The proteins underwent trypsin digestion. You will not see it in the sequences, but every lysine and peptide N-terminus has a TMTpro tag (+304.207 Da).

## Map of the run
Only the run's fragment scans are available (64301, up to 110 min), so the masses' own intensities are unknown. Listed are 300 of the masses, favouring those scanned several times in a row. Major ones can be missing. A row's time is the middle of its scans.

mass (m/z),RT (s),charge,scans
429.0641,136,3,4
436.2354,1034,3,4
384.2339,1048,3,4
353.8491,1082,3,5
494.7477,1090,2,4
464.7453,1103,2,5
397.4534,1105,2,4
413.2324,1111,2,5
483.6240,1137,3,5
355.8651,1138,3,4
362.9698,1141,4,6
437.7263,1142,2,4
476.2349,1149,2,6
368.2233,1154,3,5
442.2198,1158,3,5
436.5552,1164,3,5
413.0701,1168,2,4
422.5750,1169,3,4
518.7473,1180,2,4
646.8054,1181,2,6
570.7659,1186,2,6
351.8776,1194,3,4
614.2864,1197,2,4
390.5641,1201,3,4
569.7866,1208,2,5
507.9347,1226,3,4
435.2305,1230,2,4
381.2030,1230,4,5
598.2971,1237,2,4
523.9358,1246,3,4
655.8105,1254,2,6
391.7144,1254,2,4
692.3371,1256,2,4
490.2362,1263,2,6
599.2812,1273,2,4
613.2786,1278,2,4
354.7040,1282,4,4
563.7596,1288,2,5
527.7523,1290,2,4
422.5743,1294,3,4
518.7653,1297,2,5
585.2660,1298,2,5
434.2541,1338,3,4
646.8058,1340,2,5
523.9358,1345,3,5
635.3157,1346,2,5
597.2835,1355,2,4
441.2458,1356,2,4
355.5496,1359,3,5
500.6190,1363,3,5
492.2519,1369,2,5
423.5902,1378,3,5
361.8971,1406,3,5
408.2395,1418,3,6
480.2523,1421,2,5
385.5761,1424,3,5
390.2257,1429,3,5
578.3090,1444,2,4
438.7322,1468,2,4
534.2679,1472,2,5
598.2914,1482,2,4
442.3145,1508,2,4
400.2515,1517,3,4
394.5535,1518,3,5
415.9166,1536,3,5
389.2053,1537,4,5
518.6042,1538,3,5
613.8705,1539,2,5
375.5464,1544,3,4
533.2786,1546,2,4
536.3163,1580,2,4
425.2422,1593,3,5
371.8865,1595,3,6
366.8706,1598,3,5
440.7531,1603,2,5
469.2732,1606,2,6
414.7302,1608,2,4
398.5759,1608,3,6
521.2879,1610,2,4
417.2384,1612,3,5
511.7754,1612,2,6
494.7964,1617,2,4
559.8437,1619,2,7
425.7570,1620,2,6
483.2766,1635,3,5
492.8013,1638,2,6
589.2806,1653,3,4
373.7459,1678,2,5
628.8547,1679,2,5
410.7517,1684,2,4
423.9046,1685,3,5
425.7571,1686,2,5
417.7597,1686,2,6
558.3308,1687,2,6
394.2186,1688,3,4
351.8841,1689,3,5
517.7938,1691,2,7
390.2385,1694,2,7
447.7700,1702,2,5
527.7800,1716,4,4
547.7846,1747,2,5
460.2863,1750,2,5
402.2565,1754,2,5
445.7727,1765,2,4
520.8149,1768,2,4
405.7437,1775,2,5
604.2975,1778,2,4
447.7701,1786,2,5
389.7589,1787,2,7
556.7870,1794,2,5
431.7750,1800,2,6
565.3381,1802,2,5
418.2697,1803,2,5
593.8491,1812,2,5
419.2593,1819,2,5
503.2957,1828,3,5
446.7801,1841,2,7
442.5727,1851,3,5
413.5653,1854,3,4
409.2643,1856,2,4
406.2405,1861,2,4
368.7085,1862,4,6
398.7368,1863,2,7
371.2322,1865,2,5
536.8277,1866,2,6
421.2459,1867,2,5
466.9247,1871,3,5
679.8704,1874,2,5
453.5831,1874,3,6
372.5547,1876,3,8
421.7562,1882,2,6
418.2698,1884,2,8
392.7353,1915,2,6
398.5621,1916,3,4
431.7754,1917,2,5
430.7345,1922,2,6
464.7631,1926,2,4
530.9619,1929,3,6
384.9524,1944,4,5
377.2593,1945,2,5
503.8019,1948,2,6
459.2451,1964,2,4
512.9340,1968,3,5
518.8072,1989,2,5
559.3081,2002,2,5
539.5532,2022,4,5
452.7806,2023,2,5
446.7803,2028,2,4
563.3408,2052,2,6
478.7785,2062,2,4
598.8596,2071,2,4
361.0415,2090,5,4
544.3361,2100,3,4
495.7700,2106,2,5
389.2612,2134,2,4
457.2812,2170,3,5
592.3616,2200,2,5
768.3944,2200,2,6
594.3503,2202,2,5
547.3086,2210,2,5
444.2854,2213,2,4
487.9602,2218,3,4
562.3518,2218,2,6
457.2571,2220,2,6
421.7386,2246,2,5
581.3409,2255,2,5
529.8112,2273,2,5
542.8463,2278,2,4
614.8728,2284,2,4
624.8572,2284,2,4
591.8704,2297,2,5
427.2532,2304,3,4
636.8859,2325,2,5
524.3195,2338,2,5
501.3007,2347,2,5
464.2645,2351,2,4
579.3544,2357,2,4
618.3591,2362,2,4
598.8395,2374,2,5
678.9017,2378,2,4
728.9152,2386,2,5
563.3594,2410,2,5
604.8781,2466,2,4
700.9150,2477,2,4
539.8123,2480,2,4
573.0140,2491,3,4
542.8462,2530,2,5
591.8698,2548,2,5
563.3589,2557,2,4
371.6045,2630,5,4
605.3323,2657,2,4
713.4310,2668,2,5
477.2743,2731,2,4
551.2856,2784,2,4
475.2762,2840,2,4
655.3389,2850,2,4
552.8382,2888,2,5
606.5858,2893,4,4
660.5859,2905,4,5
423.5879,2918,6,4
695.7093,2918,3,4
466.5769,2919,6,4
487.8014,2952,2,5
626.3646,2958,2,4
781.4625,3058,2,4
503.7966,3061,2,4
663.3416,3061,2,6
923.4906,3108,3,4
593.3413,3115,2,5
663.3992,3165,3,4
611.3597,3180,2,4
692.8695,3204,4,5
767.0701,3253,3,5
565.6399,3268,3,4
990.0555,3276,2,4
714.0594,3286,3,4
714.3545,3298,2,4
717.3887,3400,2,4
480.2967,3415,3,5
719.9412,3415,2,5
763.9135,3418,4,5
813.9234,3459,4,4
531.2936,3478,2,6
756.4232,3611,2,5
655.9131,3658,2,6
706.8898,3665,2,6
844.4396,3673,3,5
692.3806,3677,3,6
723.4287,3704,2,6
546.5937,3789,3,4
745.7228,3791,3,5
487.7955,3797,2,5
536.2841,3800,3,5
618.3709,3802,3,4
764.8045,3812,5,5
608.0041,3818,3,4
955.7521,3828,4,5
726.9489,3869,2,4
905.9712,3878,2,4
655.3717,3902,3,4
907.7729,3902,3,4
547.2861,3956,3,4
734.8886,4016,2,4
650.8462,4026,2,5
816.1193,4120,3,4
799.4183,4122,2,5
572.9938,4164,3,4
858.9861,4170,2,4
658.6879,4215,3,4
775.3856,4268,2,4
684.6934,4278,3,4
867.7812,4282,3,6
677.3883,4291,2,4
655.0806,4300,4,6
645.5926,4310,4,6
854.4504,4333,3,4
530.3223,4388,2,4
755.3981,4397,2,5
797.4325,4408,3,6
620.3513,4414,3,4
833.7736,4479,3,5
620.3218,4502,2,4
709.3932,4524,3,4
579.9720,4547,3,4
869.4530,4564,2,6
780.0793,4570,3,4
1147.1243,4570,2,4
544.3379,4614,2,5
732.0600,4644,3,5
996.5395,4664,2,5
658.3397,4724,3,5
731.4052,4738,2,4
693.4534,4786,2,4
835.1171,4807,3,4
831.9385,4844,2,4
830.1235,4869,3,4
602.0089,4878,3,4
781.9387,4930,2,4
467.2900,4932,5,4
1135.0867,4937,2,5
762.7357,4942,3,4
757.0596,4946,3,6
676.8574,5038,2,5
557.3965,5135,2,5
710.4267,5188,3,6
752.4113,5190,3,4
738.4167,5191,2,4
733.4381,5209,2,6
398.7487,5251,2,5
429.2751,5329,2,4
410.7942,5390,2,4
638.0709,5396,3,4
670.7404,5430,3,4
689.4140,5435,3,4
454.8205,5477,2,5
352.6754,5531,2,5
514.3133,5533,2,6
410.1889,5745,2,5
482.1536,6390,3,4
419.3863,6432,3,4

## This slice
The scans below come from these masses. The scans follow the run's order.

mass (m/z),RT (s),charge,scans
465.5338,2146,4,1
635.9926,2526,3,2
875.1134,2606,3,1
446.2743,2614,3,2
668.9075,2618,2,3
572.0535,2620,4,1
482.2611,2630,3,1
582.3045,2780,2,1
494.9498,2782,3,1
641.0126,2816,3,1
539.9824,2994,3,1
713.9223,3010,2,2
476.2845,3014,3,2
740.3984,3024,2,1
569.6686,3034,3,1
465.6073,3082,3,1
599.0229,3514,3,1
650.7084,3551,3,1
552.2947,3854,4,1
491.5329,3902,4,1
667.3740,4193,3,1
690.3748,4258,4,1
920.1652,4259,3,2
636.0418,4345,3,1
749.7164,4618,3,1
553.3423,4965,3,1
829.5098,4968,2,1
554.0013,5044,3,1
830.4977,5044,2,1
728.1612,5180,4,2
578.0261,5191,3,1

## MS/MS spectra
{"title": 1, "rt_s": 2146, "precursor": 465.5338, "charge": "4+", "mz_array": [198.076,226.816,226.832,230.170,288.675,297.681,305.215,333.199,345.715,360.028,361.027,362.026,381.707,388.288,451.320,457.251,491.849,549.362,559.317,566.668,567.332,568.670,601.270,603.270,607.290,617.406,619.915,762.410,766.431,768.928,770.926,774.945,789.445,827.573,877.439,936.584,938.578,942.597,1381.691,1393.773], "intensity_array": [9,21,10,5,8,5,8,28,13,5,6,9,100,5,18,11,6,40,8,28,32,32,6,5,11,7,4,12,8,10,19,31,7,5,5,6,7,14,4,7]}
Best match: RDAN[Deamidated]DKVK
Match probability: 0.95
Not ruled out: none
Peaks accounted for: 288.675 = b2++, 305.215 = intact tag, 381.707 = b4++, 451.320 = y1+, 491.849 = y3++, 549.362 = y4++, 559.317 = b2-NH3+, 762.410 = b4+, 877.439 = b5+

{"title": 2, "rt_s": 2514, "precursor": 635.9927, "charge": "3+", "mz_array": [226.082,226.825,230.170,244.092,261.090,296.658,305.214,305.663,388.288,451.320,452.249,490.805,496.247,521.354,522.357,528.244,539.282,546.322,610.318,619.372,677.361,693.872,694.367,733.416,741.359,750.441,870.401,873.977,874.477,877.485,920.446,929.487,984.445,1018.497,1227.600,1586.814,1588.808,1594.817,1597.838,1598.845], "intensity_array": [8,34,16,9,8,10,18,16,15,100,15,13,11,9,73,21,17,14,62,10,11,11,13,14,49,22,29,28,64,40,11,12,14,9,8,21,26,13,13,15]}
Best match: M[Oxidation]SAMENATNNAK
Match probability: 0.99
Not ruled out: none
Peaks accounted for: 226.082 = int EN-H2O, 244.092 = int EN, 261.090 = int ME, 305.214 = intact tag, 451.320 = y1+, 452.249 = b1+, 522.357 = y2+, 539.282 = b2+, 546.322 = b3-CH4SO+, 610.318 = b3+, 619.372 = y3-NH3+, 677.361 = b4-CH4SO+, 733.416 = y4-NH3+, 741.359 = b4+, 750.441 = y4+, 870.401 = b5+, 920.446 = b6-CH4SO+, 984.445 = b6+

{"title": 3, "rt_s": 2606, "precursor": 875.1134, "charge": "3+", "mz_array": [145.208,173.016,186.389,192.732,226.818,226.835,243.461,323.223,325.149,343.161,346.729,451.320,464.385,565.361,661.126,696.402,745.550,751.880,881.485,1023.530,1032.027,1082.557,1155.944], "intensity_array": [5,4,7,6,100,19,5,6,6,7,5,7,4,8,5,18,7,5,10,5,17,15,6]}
Best match: none found

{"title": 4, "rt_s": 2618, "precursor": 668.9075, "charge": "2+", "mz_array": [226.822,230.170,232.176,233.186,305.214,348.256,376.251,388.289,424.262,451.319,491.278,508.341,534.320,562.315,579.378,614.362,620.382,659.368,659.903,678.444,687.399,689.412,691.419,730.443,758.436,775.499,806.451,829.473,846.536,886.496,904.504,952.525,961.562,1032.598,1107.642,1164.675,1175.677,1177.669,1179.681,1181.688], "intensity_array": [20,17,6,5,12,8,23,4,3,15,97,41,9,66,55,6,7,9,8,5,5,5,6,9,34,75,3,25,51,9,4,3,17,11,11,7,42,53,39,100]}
Best match: ADAPVAGK
Match probability: 0.99
Not ruled out: none
Peaks accounted for: 305.214 = intact tag, 348.256 = a1+, 376.251 = b1+, 451.319 = y1+, 491.278 = b2+, 508.341 = y2+, 534.320 = a3+, 562.315 = b3+, 579.378 = y3+, 659.368 = b4+, 659.903 = prec-H2O++, 678.444 = y4+, 730.443 = a5+, 758.436 = b5+, 775.499 = y5+, 829.473 = b6+, 846.536 = y6+, 886.496 = b7+, 961.562 = y7+

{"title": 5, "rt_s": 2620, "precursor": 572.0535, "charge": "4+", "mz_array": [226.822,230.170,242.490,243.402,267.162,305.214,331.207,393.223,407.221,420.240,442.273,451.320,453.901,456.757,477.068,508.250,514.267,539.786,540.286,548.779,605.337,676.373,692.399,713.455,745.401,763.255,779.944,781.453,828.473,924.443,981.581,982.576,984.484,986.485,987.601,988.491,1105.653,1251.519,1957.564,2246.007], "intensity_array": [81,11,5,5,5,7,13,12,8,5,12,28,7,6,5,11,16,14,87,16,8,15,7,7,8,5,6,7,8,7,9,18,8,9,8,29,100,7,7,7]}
Best match: no reliable match

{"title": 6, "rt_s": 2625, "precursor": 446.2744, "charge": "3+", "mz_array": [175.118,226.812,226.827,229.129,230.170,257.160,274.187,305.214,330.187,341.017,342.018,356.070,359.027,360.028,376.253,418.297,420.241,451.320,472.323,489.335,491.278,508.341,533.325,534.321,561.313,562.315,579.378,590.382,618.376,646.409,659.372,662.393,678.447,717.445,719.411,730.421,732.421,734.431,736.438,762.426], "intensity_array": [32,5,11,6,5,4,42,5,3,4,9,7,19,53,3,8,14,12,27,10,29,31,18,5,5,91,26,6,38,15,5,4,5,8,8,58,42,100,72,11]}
Same neutral mass as scan 4, in a different charge state and at about the same time. Shared peaks include that scan's b1+, b2+, b3+, b4+, y1+, y2+, y3+ and y4+.
Best match: ADAPVAGK
Match probability: 0.99
Not ruled out: none
Peaks accounted for: 305.214 = intact tag, 376.253 = b1+, 451.320 = y1+, 491.278 = b2+, 508.341 = y2+, 534.321 = a3+, 562.315 = b3+, 579.378 = y3+, 659.372 = b4+, 678.447 = y4+

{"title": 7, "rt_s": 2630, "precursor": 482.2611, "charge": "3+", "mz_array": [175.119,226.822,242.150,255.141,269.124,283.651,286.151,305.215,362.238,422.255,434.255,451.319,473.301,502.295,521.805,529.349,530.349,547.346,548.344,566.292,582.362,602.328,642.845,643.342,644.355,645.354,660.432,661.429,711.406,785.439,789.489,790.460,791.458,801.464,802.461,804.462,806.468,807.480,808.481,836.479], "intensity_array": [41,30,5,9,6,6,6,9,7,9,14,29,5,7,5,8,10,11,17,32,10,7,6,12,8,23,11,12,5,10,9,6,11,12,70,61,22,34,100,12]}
Best match: GM[Oxidation]GPAEMK
Match probability: 0.90
Not ruled out: none
Peaks accounted for: 305.215 = intact tag, 362.238 = b1+, 451.319 = y1+, 502.295 = b3-CH4SO+, 566.292 = b3+, 582.362 = y2+, 711.406 = y3+

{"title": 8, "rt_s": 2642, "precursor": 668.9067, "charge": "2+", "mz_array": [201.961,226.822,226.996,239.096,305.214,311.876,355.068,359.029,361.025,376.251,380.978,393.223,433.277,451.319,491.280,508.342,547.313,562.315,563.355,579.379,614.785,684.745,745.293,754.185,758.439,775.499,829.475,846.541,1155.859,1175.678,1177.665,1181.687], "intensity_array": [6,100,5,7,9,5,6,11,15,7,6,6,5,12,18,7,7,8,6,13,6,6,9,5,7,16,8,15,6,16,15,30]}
The same precursor as scan 4 and at about the same time. Recurring here: scan 4's b3+, b5+, b6+, y1+, y2+, y3+, y5+ and y6+.
Best match: ADAPVAGK
Match probability: 0.99
Not ruled out: none
Peaks accounted for: 305.214 = intact tag, 376.251 = b1+, 451.319 = y1+, 491.280 = b2+, 508.342 = y2+, 562.315 = b3+, 579.379 = y3+, 758.439 = b5+, 775.499 = y5+, 829.475 = b6+, 846.541 = y6+

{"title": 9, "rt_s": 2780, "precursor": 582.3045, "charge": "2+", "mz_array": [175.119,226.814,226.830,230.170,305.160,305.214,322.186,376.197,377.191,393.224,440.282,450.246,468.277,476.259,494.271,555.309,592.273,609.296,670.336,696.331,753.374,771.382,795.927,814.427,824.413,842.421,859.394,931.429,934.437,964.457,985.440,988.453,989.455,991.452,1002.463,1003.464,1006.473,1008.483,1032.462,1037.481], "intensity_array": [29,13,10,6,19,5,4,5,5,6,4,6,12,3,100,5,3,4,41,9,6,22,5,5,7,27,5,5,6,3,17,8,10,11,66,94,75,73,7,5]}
Best match: YSDTAFR
Match probability: 0.99
Not ruled out: none
Peaks accounted for: 175.119 = y1+, 305.160 = y2-NH3+, 305.214 = intact tag, 322.186 = y2+, 376.197 = y3-NH3+, 393.224 = y3+, 440.282 = a1+, 468.277 = b1+, 476.259 = y4-H2O+, 494.271 = y4+, 555.309 = b2+, 592.273 = y5-NH3+, 609.296 = y5+, 670.336 = b3+, 696.331 = y6+, 753.374 = b4-H2O+, 771.382 = b4+, 814.427 = a5+, 824.413 = b5-H2O+, 842.421 = b5+

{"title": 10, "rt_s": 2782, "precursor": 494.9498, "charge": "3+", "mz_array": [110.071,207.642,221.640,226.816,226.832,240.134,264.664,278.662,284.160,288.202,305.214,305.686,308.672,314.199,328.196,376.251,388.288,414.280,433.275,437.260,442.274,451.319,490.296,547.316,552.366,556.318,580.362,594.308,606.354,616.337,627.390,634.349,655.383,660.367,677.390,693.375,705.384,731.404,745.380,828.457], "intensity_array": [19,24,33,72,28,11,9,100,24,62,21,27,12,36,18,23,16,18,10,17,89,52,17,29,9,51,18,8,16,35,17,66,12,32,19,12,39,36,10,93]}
Best match: HNVPAAVSDLR
Match probability: 0.99
Not ruled out: none
Peaks accounted for: 110.071 = immonium H, 221.640 = b1++, 240.134 = int PAA, 278.662 = b2++, 288.202 = y2+, 305.214 = intact tag, 328.196 = b3++, 414.280 = a1+, 442.274 = b1+, 556.318 = b2+, 627.390 = a3+, 655.383 = b3+, 660.367 = y6+, 731.404 = y7+, 828.457 = y8+

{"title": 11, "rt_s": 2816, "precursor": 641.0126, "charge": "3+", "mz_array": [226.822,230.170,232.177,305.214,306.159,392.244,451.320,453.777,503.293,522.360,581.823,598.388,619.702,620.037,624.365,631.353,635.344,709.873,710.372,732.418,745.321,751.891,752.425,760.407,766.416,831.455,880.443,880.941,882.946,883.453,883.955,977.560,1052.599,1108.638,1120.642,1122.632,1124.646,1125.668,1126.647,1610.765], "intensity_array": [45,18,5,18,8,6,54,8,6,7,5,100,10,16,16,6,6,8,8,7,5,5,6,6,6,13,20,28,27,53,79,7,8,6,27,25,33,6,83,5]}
Best match: MALRQEQEQLQSR
Match probability: 0.90
Not ruled out: none
Peaks accounted for: 305.214 = intact tag, 503.293 = y4+, 631.353 = y5+, 635.344 = prec-NH3+++, 709.873 = b9++, 710.372 = b9++ isotope, 766.416 = b10++

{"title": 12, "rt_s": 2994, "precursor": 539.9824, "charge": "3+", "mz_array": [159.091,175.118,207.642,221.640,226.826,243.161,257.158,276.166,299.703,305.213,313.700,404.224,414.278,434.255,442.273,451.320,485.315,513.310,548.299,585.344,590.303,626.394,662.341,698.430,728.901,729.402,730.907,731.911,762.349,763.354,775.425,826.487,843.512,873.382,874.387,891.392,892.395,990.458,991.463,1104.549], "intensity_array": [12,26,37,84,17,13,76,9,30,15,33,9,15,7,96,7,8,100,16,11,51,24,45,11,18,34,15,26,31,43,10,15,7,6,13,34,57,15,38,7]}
Best match: ENNIQLTGLRR
Match probability: 0.90
Not ruled out: none
Peaks accounted for: 175.118 = y1+, 305.213 = intact tag, 434.255 = b1+, 548.299 = b2+, 585.344 = y5-NH3+, 662.341 = b3+, 698.430 = y6-NH3+, 775.425 = b4+, 826.487 = y7-NH3+, 843.512 = y7+
Probably co-isolated: HALVEGDWQTR/3 at m/z 539.29, with 276.166 = y2+, 404.224 = y3+, 513.310 = b2+, 590.303 = y4+, 626.394 = b3+, 762.349 = y6+, 891.392 = y7+, 990.458 = y8+

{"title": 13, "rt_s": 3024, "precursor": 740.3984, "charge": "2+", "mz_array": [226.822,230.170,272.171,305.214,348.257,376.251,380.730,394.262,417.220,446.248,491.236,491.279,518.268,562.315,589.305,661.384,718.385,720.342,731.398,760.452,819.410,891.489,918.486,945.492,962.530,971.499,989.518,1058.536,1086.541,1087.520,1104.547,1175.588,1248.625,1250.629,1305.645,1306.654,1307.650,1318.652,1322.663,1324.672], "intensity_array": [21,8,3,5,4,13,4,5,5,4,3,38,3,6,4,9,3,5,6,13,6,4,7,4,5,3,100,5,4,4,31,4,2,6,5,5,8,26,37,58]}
Best match: AN[Deamidated]AVVMATGGAGR
Match probability: 0.99
Not ruled out: none
Peaks accounted for: 305.214 = intact tag, 348.257 = a1+, 376.251 = b1+, 417.220 = y5+, 491.279 = b2+, 518.268 = y6+, 562.315 = b3+, 589.305 = y7+, 661.384 = b4+, 720.342 = y8+, 731.398 = prec-H2O++, 760.452 = b5+, 819.410 = y9+, 891.489 = b6+, 918.486 = y10+, 962.530 = b7+, 989.518 = y11+, 1086.541 = y12-H2O+, 1087.520 = y12-NH3+, 1104.547 = y12+

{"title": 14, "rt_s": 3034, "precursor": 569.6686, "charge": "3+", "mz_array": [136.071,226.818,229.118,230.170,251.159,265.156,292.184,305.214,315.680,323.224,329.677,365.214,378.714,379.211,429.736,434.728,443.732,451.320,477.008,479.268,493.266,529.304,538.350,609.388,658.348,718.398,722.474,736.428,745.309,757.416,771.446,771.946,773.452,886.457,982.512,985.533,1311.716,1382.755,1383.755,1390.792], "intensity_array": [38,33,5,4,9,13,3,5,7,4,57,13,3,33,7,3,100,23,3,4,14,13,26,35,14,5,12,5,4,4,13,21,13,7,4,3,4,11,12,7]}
Best match: SHEVEVIASK
Match probability: 0.99
Not ruled out: none
Peaks accounted for: 229.118 = int EV, 265.156 = b2++, 305.214 = intact tag, 329.677 = b3++, 379.211 = b4++, 434.728 = b5-H2O++, 443.732 = b5++, 451.320 = y1+, 493.266 = b6++, 529.304 = b2+, 538.350 = y2+, 609.388 = y3+, 658.348 = b3+, 722.474 = y4+, 757.416 = b4+, 886.457 = b5+, 985.533 = b6+

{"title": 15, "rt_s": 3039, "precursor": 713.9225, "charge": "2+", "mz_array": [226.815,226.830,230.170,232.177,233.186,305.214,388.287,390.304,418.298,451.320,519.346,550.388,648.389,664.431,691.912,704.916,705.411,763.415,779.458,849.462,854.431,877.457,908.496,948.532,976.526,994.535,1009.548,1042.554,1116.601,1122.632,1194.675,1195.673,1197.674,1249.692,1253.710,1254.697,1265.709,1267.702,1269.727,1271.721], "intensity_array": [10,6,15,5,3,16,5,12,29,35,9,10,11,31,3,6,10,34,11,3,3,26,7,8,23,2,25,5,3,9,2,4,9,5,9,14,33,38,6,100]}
Best match: LTEDNVK
Match probability: 0.99
Not ruled out: none
Peaks accounted for: 305.214 = intact tag, 390.304 = a1+, 418.298 = b1+, 451.320 = y1+, 519.346 = b2+, 550.388 = y2+, 648.389 = b3+, 664.431 = y3+, 704.916 = prec-H2O++, 705.411 = prec-NH3++, 763.415 = b4+, 779.458 = y4+, 849.462 = a5+, 877.457 = b5+, 908.496 = y5+, 948.532 = a6+, 976.526 = b6+, 1009.548 = y6+

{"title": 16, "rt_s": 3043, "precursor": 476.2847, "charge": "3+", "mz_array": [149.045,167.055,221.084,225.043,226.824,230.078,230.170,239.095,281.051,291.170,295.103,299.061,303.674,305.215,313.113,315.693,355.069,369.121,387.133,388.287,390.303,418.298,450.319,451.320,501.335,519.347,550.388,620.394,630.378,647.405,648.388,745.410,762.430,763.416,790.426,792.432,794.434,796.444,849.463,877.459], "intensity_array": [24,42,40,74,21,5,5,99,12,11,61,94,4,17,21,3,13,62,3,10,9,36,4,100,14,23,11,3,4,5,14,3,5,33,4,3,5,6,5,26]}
Same neutral mass as scan 15, at another charge and at about the same time. Shared peaks include that scan's b1+, b2+, b3+, b4+, b5+, y1+ and y2+.
Best match: LTEDNVK
Match probability: 0.99
Not ruled out: none
Peaks accounted for: 305.215 = intact tag, 390.303 = a1+, 418.298 = b1+, 451.320 = y1+, 501.335 = b2-H2O+, 519.347 = b2+, 550.388 = y2+, 620.394 = a3+, 630.378 = b3-H2O+, 647.405 = y3-NH3+, 648.388 = b3+, 745.410 = b4-H2O+, 762.430 = y4-NH3+, 763.416 = b4+, 849.463 = a5+, 877.459 = b5+

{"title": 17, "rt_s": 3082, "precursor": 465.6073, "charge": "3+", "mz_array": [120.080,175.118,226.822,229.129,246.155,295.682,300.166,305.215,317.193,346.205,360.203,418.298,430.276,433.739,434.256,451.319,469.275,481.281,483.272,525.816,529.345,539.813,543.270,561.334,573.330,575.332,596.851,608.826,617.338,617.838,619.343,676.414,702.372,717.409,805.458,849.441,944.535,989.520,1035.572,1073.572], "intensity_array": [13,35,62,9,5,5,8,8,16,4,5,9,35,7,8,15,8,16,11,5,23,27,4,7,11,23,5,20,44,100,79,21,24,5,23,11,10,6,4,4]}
Best match: EREFVLAAR
Match probability: 0.99
Not ruled out: none
Peaks accounted for: 120.080 = immonium F, 175.118 = y1+, 229.129 = y2-NH3+, 246.155 = y2+, 295.682 = b2++, 300.166 = y3-NH3+, 305.215 = intact tag, 317.193 = y3+, 360.203 = b3++, 430.276 = y4+, 433.739 = b4++, 434.256 = b1+, 481.281 = y8++, 483.272 = b5++, 529.345 = y5+, 539.813 = b6++, 573.330 = b2-NH3+, 575.332 = b7++, 676.414 = y6+, 702.372 = b3-NH3+, 805.458 = y7+, 849.441 = b4-NH3+, 944.535 = y8-NH3+

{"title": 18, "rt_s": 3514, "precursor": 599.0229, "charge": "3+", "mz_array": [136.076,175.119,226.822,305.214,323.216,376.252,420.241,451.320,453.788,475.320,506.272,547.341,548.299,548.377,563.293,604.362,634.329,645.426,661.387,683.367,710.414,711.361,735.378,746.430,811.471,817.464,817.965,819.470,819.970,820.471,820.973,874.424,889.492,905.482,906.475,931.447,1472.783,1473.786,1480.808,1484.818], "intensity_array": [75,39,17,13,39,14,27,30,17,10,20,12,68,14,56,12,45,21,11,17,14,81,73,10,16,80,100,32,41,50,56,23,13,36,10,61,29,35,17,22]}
Best match: AVEGLDKAIDR
Match probability: 0.90
Not ruled out: none
Peaks accounted for: 175.119 = y1+, 305.214 = intact tag, 376.252 = b1+, 453.788 = y5++, 475.320 = b2+, 604.362 = b3+, 661.387 = b4+, 710.414 = y10++, 889.492 = b6+

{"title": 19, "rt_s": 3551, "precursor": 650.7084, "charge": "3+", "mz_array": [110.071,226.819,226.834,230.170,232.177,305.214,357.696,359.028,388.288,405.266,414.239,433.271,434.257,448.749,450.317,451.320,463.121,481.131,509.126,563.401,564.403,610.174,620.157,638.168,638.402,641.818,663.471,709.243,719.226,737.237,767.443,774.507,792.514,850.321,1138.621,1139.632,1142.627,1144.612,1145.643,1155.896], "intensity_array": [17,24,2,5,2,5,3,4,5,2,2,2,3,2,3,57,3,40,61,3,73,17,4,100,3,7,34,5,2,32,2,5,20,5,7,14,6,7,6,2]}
Best match: QHSGLSTEELLK
Match probability: 0.99
Not ruled out: none
Peaks accounted for: 110.071 = immonium H, 305.214 = intact tag, 357.696 = b4++, 414.239 = b5++, 433.271 = b1+, 448.749 = b6-H2O++, 451.320 = y1+, 564.403 = y2+

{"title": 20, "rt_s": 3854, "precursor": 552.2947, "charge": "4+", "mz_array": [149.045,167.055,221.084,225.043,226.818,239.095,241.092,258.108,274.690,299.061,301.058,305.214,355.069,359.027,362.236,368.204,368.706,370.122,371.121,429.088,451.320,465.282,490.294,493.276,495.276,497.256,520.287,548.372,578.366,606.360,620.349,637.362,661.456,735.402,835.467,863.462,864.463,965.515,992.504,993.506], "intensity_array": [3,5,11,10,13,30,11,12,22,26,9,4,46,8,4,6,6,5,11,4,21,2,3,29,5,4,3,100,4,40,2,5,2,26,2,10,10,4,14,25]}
Best match: GQFVEVQGTAEHVPFTR
Match probability: 0.90
Not ruled out: none
Peaks accounted for: 305.214 = intact tag, 362.236 = b1+, 490.294 = b2+, 520.287 = y4+, 637.362 = b3+

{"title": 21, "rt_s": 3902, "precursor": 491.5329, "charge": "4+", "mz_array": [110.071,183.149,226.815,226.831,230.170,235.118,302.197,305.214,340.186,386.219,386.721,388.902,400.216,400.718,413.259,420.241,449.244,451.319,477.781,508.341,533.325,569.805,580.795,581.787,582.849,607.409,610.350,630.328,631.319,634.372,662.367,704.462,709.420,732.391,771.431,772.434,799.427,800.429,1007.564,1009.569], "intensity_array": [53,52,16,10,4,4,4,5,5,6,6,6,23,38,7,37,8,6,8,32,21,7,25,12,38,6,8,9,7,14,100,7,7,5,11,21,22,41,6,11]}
Best match: DLEHPIEVPVGK plus a sodium ion in place of a proton (+21.982 Da), site not determined
Match probability: 0.90
Not ruled out: none
Peaks accounted for: 110.071 = immonium H, 235.118 = int HP, 305.214 = intact tag, 400.216 = b4++, 420.241 = b1+, 451.319 = y1+, 477.781 = y6++, 508.341 = y2+, 533.325 = b2+, 580.795 = b7++, 582.849 = y8++, 607.409 = y3+, 630.328 = b8++, 634.372 = a3+, 662.367 = b3+, 704.462 = y4+, 771.431 = a4+, 772.434 = y11++, 799.427 = b4+, 1009.569 = b6+

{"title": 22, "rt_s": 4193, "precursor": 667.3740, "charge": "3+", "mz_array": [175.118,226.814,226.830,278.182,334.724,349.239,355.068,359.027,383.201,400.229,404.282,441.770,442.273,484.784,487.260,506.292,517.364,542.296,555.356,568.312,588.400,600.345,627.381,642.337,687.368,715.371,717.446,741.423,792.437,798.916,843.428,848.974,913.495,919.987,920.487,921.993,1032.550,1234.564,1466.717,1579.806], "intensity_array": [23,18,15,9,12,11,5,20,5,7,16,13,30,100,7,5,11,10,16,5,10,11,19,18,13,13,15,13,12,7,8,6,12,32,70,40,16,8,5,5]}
Best match: VLAEAEDARNPLLER
Match probability: 0.99
Not ruled out: none
Peaks accounted for: 175.118 = y1+, 404.282 = b1+, 484.784 = y8++, 517.364 = b2+, 542.296 = y9++, 588.400 = b3+, 627.381 = y5+, 642.337 = y11++, 687.368 = b10++, 717.446 = b4+, 741.423 = y6+, 792.437 = b12++, 798.916 = y14++, 848.974 = b13++, 913.495 = b14++, 1032.550 = b7+, 1466.717 = y13-NH3+, 1579.806 = y14-NH3+
Probably co-isolated: HILVDEFQDISPQR/3 at m/z 667.69, with 400.229 = y3+, 487.260 = y4+, 555.356 = b2+, 600.345 = y5+, 715.371 = y6+, 843.428 = y7+, 1234.564 = y10+

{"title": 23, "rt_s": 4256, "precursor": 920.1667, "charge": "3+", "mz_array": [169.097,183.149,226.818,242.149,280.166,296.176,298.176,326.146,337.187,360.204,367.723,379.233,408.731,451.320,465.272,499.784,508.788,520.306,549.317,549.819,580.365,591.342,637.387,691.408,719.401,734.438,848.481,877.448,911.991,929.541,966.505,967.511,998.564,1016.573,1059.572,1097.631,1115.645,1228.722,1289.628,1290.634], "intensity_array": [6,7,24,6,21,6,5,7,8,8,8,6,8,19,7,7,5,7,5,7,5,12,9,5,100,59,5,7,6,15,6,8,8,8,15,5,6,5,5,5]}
Best match: TNAQPISVIQIDDPNNPGEK
Match probability: 0.99
Not ruled out: none
Peaks accounted for: 242.149 = int IQ, 280.166 = int PIS-H2O, 298.176 = int PIS, 326.146 = int PNN, 367.723 = y4++, 451.320 = y1+, 520.306 = b2+, 580.365 = y2+, 591.342 = b3+, 637.387 = y3+, 691.408 = a4+, 719.401 = b4+, 734.438 = y4+, 848.481 = y5+, 929.541 = b6+, 998.564 = b7-H2O+, 1016.573 = b7+, 1059.572 = y7+, 1097.631 = b8-H2O+, 1115.645 = b8+, 1228.722 = b9+, 1289.628 = y9+, 1290.634 = y9+ isotope

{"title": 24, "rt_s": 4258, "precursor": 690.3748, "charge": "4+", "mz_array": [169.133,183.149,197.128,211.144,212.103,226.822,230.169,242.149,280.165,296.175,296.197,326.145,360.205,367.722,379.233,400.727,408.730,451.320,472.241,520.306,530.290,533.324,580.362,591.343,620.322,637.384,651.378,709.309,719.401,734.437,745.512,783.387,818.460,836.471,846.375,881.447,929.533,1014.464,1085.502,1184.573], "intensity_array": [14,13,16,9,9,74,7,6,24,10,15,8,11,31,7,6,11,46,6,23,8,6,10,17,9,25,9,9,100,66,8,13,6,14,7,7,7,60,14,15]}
Same neutral mass as scan 23, in a different charge state and at about the same time. The peaks in common include scan 23's b3+, b4+, b6+, y1+, y2+, y3+, y4+ and y4++.
Best match: TNAQPISVIQIDDPNNPGEK
Match probability: 0.90
Not ruled out: none
Peaks accounted for: 183.149 = int PI-CO, 211.144 = int PI, 212.103 = int PN, 242.149 = int IQ, 326.145 = int PNN, 367.722 = y4++, 451.320 = y1+, 520.306 = b2+, 530.290 = y7++, 580.362 = y2+, 591.343 = b3+, 637.384 = y3+, 719.401 = b4+, 734.437 = y4+, 929.533 = b6+

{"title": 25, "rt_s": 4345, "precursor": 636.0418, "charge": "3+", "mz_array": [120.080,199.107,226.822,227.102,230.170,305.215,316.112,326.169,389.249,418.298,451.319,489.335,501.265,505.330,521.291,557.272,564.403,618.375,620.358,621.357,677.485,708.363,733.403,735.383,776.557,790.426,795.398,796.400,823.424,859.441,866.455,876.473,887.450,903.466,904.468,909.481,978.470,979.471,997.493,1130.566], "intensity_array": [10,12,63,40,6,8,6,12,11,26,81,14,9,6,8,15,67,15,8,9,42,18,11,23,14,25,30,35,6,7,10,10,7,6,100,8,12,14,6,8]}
Best match: IAEDGDPQVLIK
Match probability: 0.99
Not ruled out: none
Peaks accounted for: 305.215 = intact tag, 316.112 = int AED, 418.298 = b1+, 451.319 = y1+, 489.335 = b2+, 564.403 = y2+, 618.375 = b3+, 677.485 = y3+, 733.403 = b4+, 776.557 = y4+, 790.426 = b5+, 1130.566 = b8+
Probably co-isolated: LSDDSSSLSGFDLTR/3 at m/z 635.32, with 389.249 = y3+, 505.330 = b2+, 620.358 = b3+, 708.363 = y6+, 735.383 = b4+, 795.398 = y7+

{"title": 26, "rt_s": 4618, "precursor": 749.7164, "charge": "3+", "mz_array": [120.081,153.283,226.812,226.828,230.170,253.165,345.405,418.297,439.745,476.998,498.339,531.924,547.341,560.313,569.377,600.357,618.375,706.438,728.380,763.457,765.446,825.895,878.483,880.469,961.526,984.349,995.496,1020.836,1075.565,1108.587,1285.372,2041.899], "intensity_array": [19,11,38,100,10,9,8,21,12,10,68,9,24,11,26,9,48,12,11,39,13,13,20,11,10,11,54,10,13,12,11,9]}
Best match: IEAFDDLNM[Oxidation]DGHAPLLR
Match probability: 0.99
Not ruled out: none
Peaks accounted for: 120.081 = immonium F, 418.297 = b1+, 439.745 = y8++, 498.339 = y4+, 547.341 = b2+, 569.377 = y5+, 618.375 = b3+, 706.438 = y6+, 728.380 = prec-CH4SO+++, 763.457 = y7+, 765.446 = b4+, 878.483 = y8+, 880.469 = b5+, 961.526 = y9-CH4SO+, 995.496 = b6+, 1075.565 = y10-CH4SO+, 1108.587 = b7+

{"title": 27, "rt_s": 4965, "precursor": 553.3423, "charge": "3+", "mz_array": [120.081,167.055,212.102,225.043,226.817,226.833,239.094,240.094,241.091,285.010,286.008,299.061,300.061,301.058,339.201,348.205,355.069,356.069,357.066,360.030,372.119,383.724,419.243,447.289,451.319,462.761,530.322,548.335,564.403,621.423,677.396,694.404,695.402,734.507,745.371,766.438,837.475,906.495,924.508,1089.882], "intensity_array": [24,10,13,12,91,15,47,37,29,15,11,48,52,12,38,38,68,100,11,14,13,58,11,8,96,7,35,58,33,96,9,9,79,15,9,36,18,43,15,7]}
Best match: AATFAASLGLK
Match probability: 0.99
Not ruled out: none
Peaks accounted for: 120.081 = immonium F, 447.289 = b2+, 451.319 = y1+, 530.322 = b3-H2O+, 548.335 = b3+, 564.403 = y2+, 621.423 = y3+, 677.396 = b4-H2O+, 695.402 = b4+, 734.507 = y4+, 766.438 = b5+, 837.475 = b6+, 906.495 = b7-H2O+, 924.508 = b7+

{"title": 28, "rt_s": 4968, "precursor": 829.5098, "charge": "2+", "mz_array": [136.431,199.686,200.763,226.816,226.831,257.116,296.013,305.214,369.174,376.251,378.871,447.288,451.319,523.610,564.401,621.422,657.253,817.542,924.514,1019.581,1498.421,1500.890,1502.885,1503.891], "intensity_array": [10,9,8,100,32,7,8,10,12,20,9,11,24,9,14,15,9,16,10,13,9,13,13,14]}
Same neutral mass as scan 27, in a different charge state and at about the same time. The peaks in common include that scan's b2+, b7+, y1+, y2+ and y3+.
Best match: AATFAASLGLK
Match probability: 0.99
Not ruled out: none
Peaks accounted for: 305.214 = intact tag, 376.251 = b1+, 447.288 = b2+, 451.319 = y1+, 564.401 = y2+, 621.422 = y3+, 924.514 = b7+, 1019.581 = b8-H2O+

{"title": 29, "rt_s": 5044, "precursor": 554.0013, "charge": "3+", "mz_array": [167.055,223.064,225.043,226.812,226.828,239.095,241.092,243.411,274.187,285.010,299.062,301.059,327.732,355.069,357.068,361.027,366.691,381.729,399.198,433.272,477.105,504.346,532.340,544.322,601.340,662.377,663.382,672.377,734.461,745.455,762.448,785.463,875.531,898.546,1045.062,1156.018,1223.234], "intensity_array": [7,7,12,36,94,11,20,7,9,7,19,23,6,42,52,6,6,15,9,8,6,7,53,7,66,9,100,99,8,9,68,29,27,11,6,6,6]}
Best match: AGVMVLIAGGNVVR
Match probability: 0.99
Not ruled out: none
Peaks accounted for: 274.187 = y2+, 433.272 = b2+, 504.346 = a3+, 532.340 = b3+, 544.322 = y5+, 601.340 = y6+, 663.382 = b4+, 672.377 = y7+, 762.448 = b5+, 785.463 = y8+, 875.531 = b6+, 898.546 = y9+

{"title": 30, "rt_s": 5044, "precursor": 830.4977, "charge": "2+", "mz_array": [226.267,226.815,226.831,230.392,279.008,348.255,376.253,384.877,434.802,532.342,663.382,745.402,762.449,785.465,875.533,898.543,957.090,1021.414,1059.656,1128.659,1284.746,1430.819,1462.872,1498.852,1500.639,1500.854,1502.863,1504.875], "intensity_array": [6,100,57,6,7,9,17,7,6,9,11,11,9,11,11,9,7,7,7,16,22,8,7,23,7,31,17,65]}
Same neutral mass as scan 29, at another charge and at about the same time. Shared peaks include scan 29's b3+, b4+, b5+, b6+, y8+ and y9+.
Best match: AGVMVLIAGGNVVR
Match probability: 0.90
Not ruled out: none
Peaks accounted for: 348.255 = a1+, 376.253 = b1+, 532.342 = b3+, 663.382 = b4+, 762.449 = b5+, 785.465 = y8+, 875.533 = b6+, 898.543 = y9+, 1059.656 = b8+, 1128.659 = y11+, 1284.746 = y13+

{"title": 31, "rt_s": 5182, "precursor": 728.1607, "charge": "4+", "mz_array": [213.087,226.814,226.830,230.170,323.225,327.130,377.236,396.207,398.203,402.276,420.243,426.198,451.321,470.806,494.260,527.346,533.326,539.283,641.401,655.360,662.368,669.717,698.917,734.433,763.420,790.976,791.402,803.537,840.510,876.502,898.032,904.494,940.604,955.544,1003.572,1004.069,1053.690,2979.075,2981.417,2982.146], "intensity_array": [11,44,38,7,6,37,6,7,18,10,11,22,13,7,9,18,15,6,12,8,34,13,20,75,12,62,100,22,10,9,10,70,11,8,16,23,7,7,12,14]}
Best match: DLEEIPDNVIADLDIHPVKR
Match probability: 0.99
Not ruled out: none
Peaks accounted for: 213.087 = int PD, 327.130 = int PDN, 402.276 = y4++, 420.243 = b1+, 426.198 = int PDNV, 470.806 = y5++, 527.346 = y6++, 533.326 = b2+, 539.283 = int PDNVI, 641.401 = y8++, 662.368 = b3+, 698.917 = y9++, 734.433 = y10++, 763.420 = a4+, 790.976 = y11++, 791.402 = b4+, 803.537 = y4+, 840.510 = y12++, 876.502 = a5+, 904.494 = b5+, 940.604 = y5+, 1003.572 = y15++, 1004.069 = y15++ isotope, 1053.690 = y6+

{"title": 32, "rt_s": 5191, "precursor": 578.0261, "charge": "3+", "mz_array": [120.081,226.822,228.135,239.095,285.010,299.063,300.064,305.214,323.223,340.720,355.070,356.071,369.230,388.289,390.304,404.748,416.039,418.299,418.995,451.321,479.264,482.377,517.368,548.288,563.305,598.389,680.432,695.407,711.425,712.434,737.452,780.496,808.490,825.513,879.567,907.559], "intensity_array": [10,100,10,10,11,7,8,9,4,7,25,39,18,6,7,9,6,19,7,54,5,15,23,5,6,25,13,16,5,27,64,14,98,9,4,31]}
Best match: LVYGAVLNFK
Match probability: 0.99
Not ruled out: none
Peaks accounted for: 120.081 = immonium F, 228.135 = int LN, 305.214 = intact tag, 390.304 = a1+, 404.748 = y4-NH3++, 418.299 = b1+, 451.321 = y1+, 517.368 = b2+, 598.389 = y2+, 680.432 = b3+, 695.407 = y3-NH3+, 712.434 = y3+, 737.452 = b4+, 780.496 = a5+, 808.490 = b5+, 825.513 = y4+, 879.567 = a6+, 907.559 = b6+

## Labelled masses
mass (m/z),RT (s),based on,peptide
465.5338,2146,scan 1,RDAN[Deamidated]DKVK
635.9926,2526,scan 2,M[Oxidation]SAMENATNNAK
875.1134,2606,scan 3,unlabelled
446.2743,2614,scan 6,ADAPVAGK
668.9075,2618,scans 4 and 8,ADAPVAGK
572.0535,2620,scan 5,unlabelled
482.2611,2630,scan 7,GM[Oxidation]GPAEMK
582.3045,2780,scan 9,YSDTAFR
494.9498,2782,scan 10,HNVPAAVSDLR
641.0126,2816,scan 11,MALRQEQEQLQSR
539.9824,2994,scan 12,ENNIQLTGLRR
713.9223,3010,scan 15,LTEDNVK
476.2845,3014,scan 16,LTEDNVK
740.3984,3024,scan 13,AN[Deamidated]AVVMATGGAGR
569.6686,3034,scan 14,SHEVEVIASK
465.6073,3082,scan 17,EREFVLAAR
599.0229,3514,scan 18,AVEGLDKAIDR
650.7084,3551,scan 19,QHSGLSTEELLK
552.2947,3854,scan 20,GQFVEVQGTAEHVPFTR
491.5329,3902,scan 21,DLEHPIEVPVGK with a sodium ion in place of a proton (+21.982 Da) (unlocalised)
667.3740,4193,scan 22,VLAEAEDARNPLLER
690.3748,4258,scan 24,TNAQPISVIQIDDPNNPGEK
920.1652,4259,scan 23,TNAQPISVIQIDDPNNPGEK
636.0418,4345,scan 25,IAEDGDPQVLIK
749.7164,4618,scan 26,IEAFDDLNM[Oxidation]DGHAPLLR
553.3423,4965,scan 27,AATFAASLGLK
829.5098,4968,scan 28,AATFAASLGLK
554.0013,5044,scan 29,AGVMVLIAGGNVVR
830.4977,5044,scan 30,AGVMVLIAGGNVVR
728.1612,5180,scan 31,DLEEIPDNVIADLDIHPVKR
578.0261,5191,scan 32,LVYGAVLNFK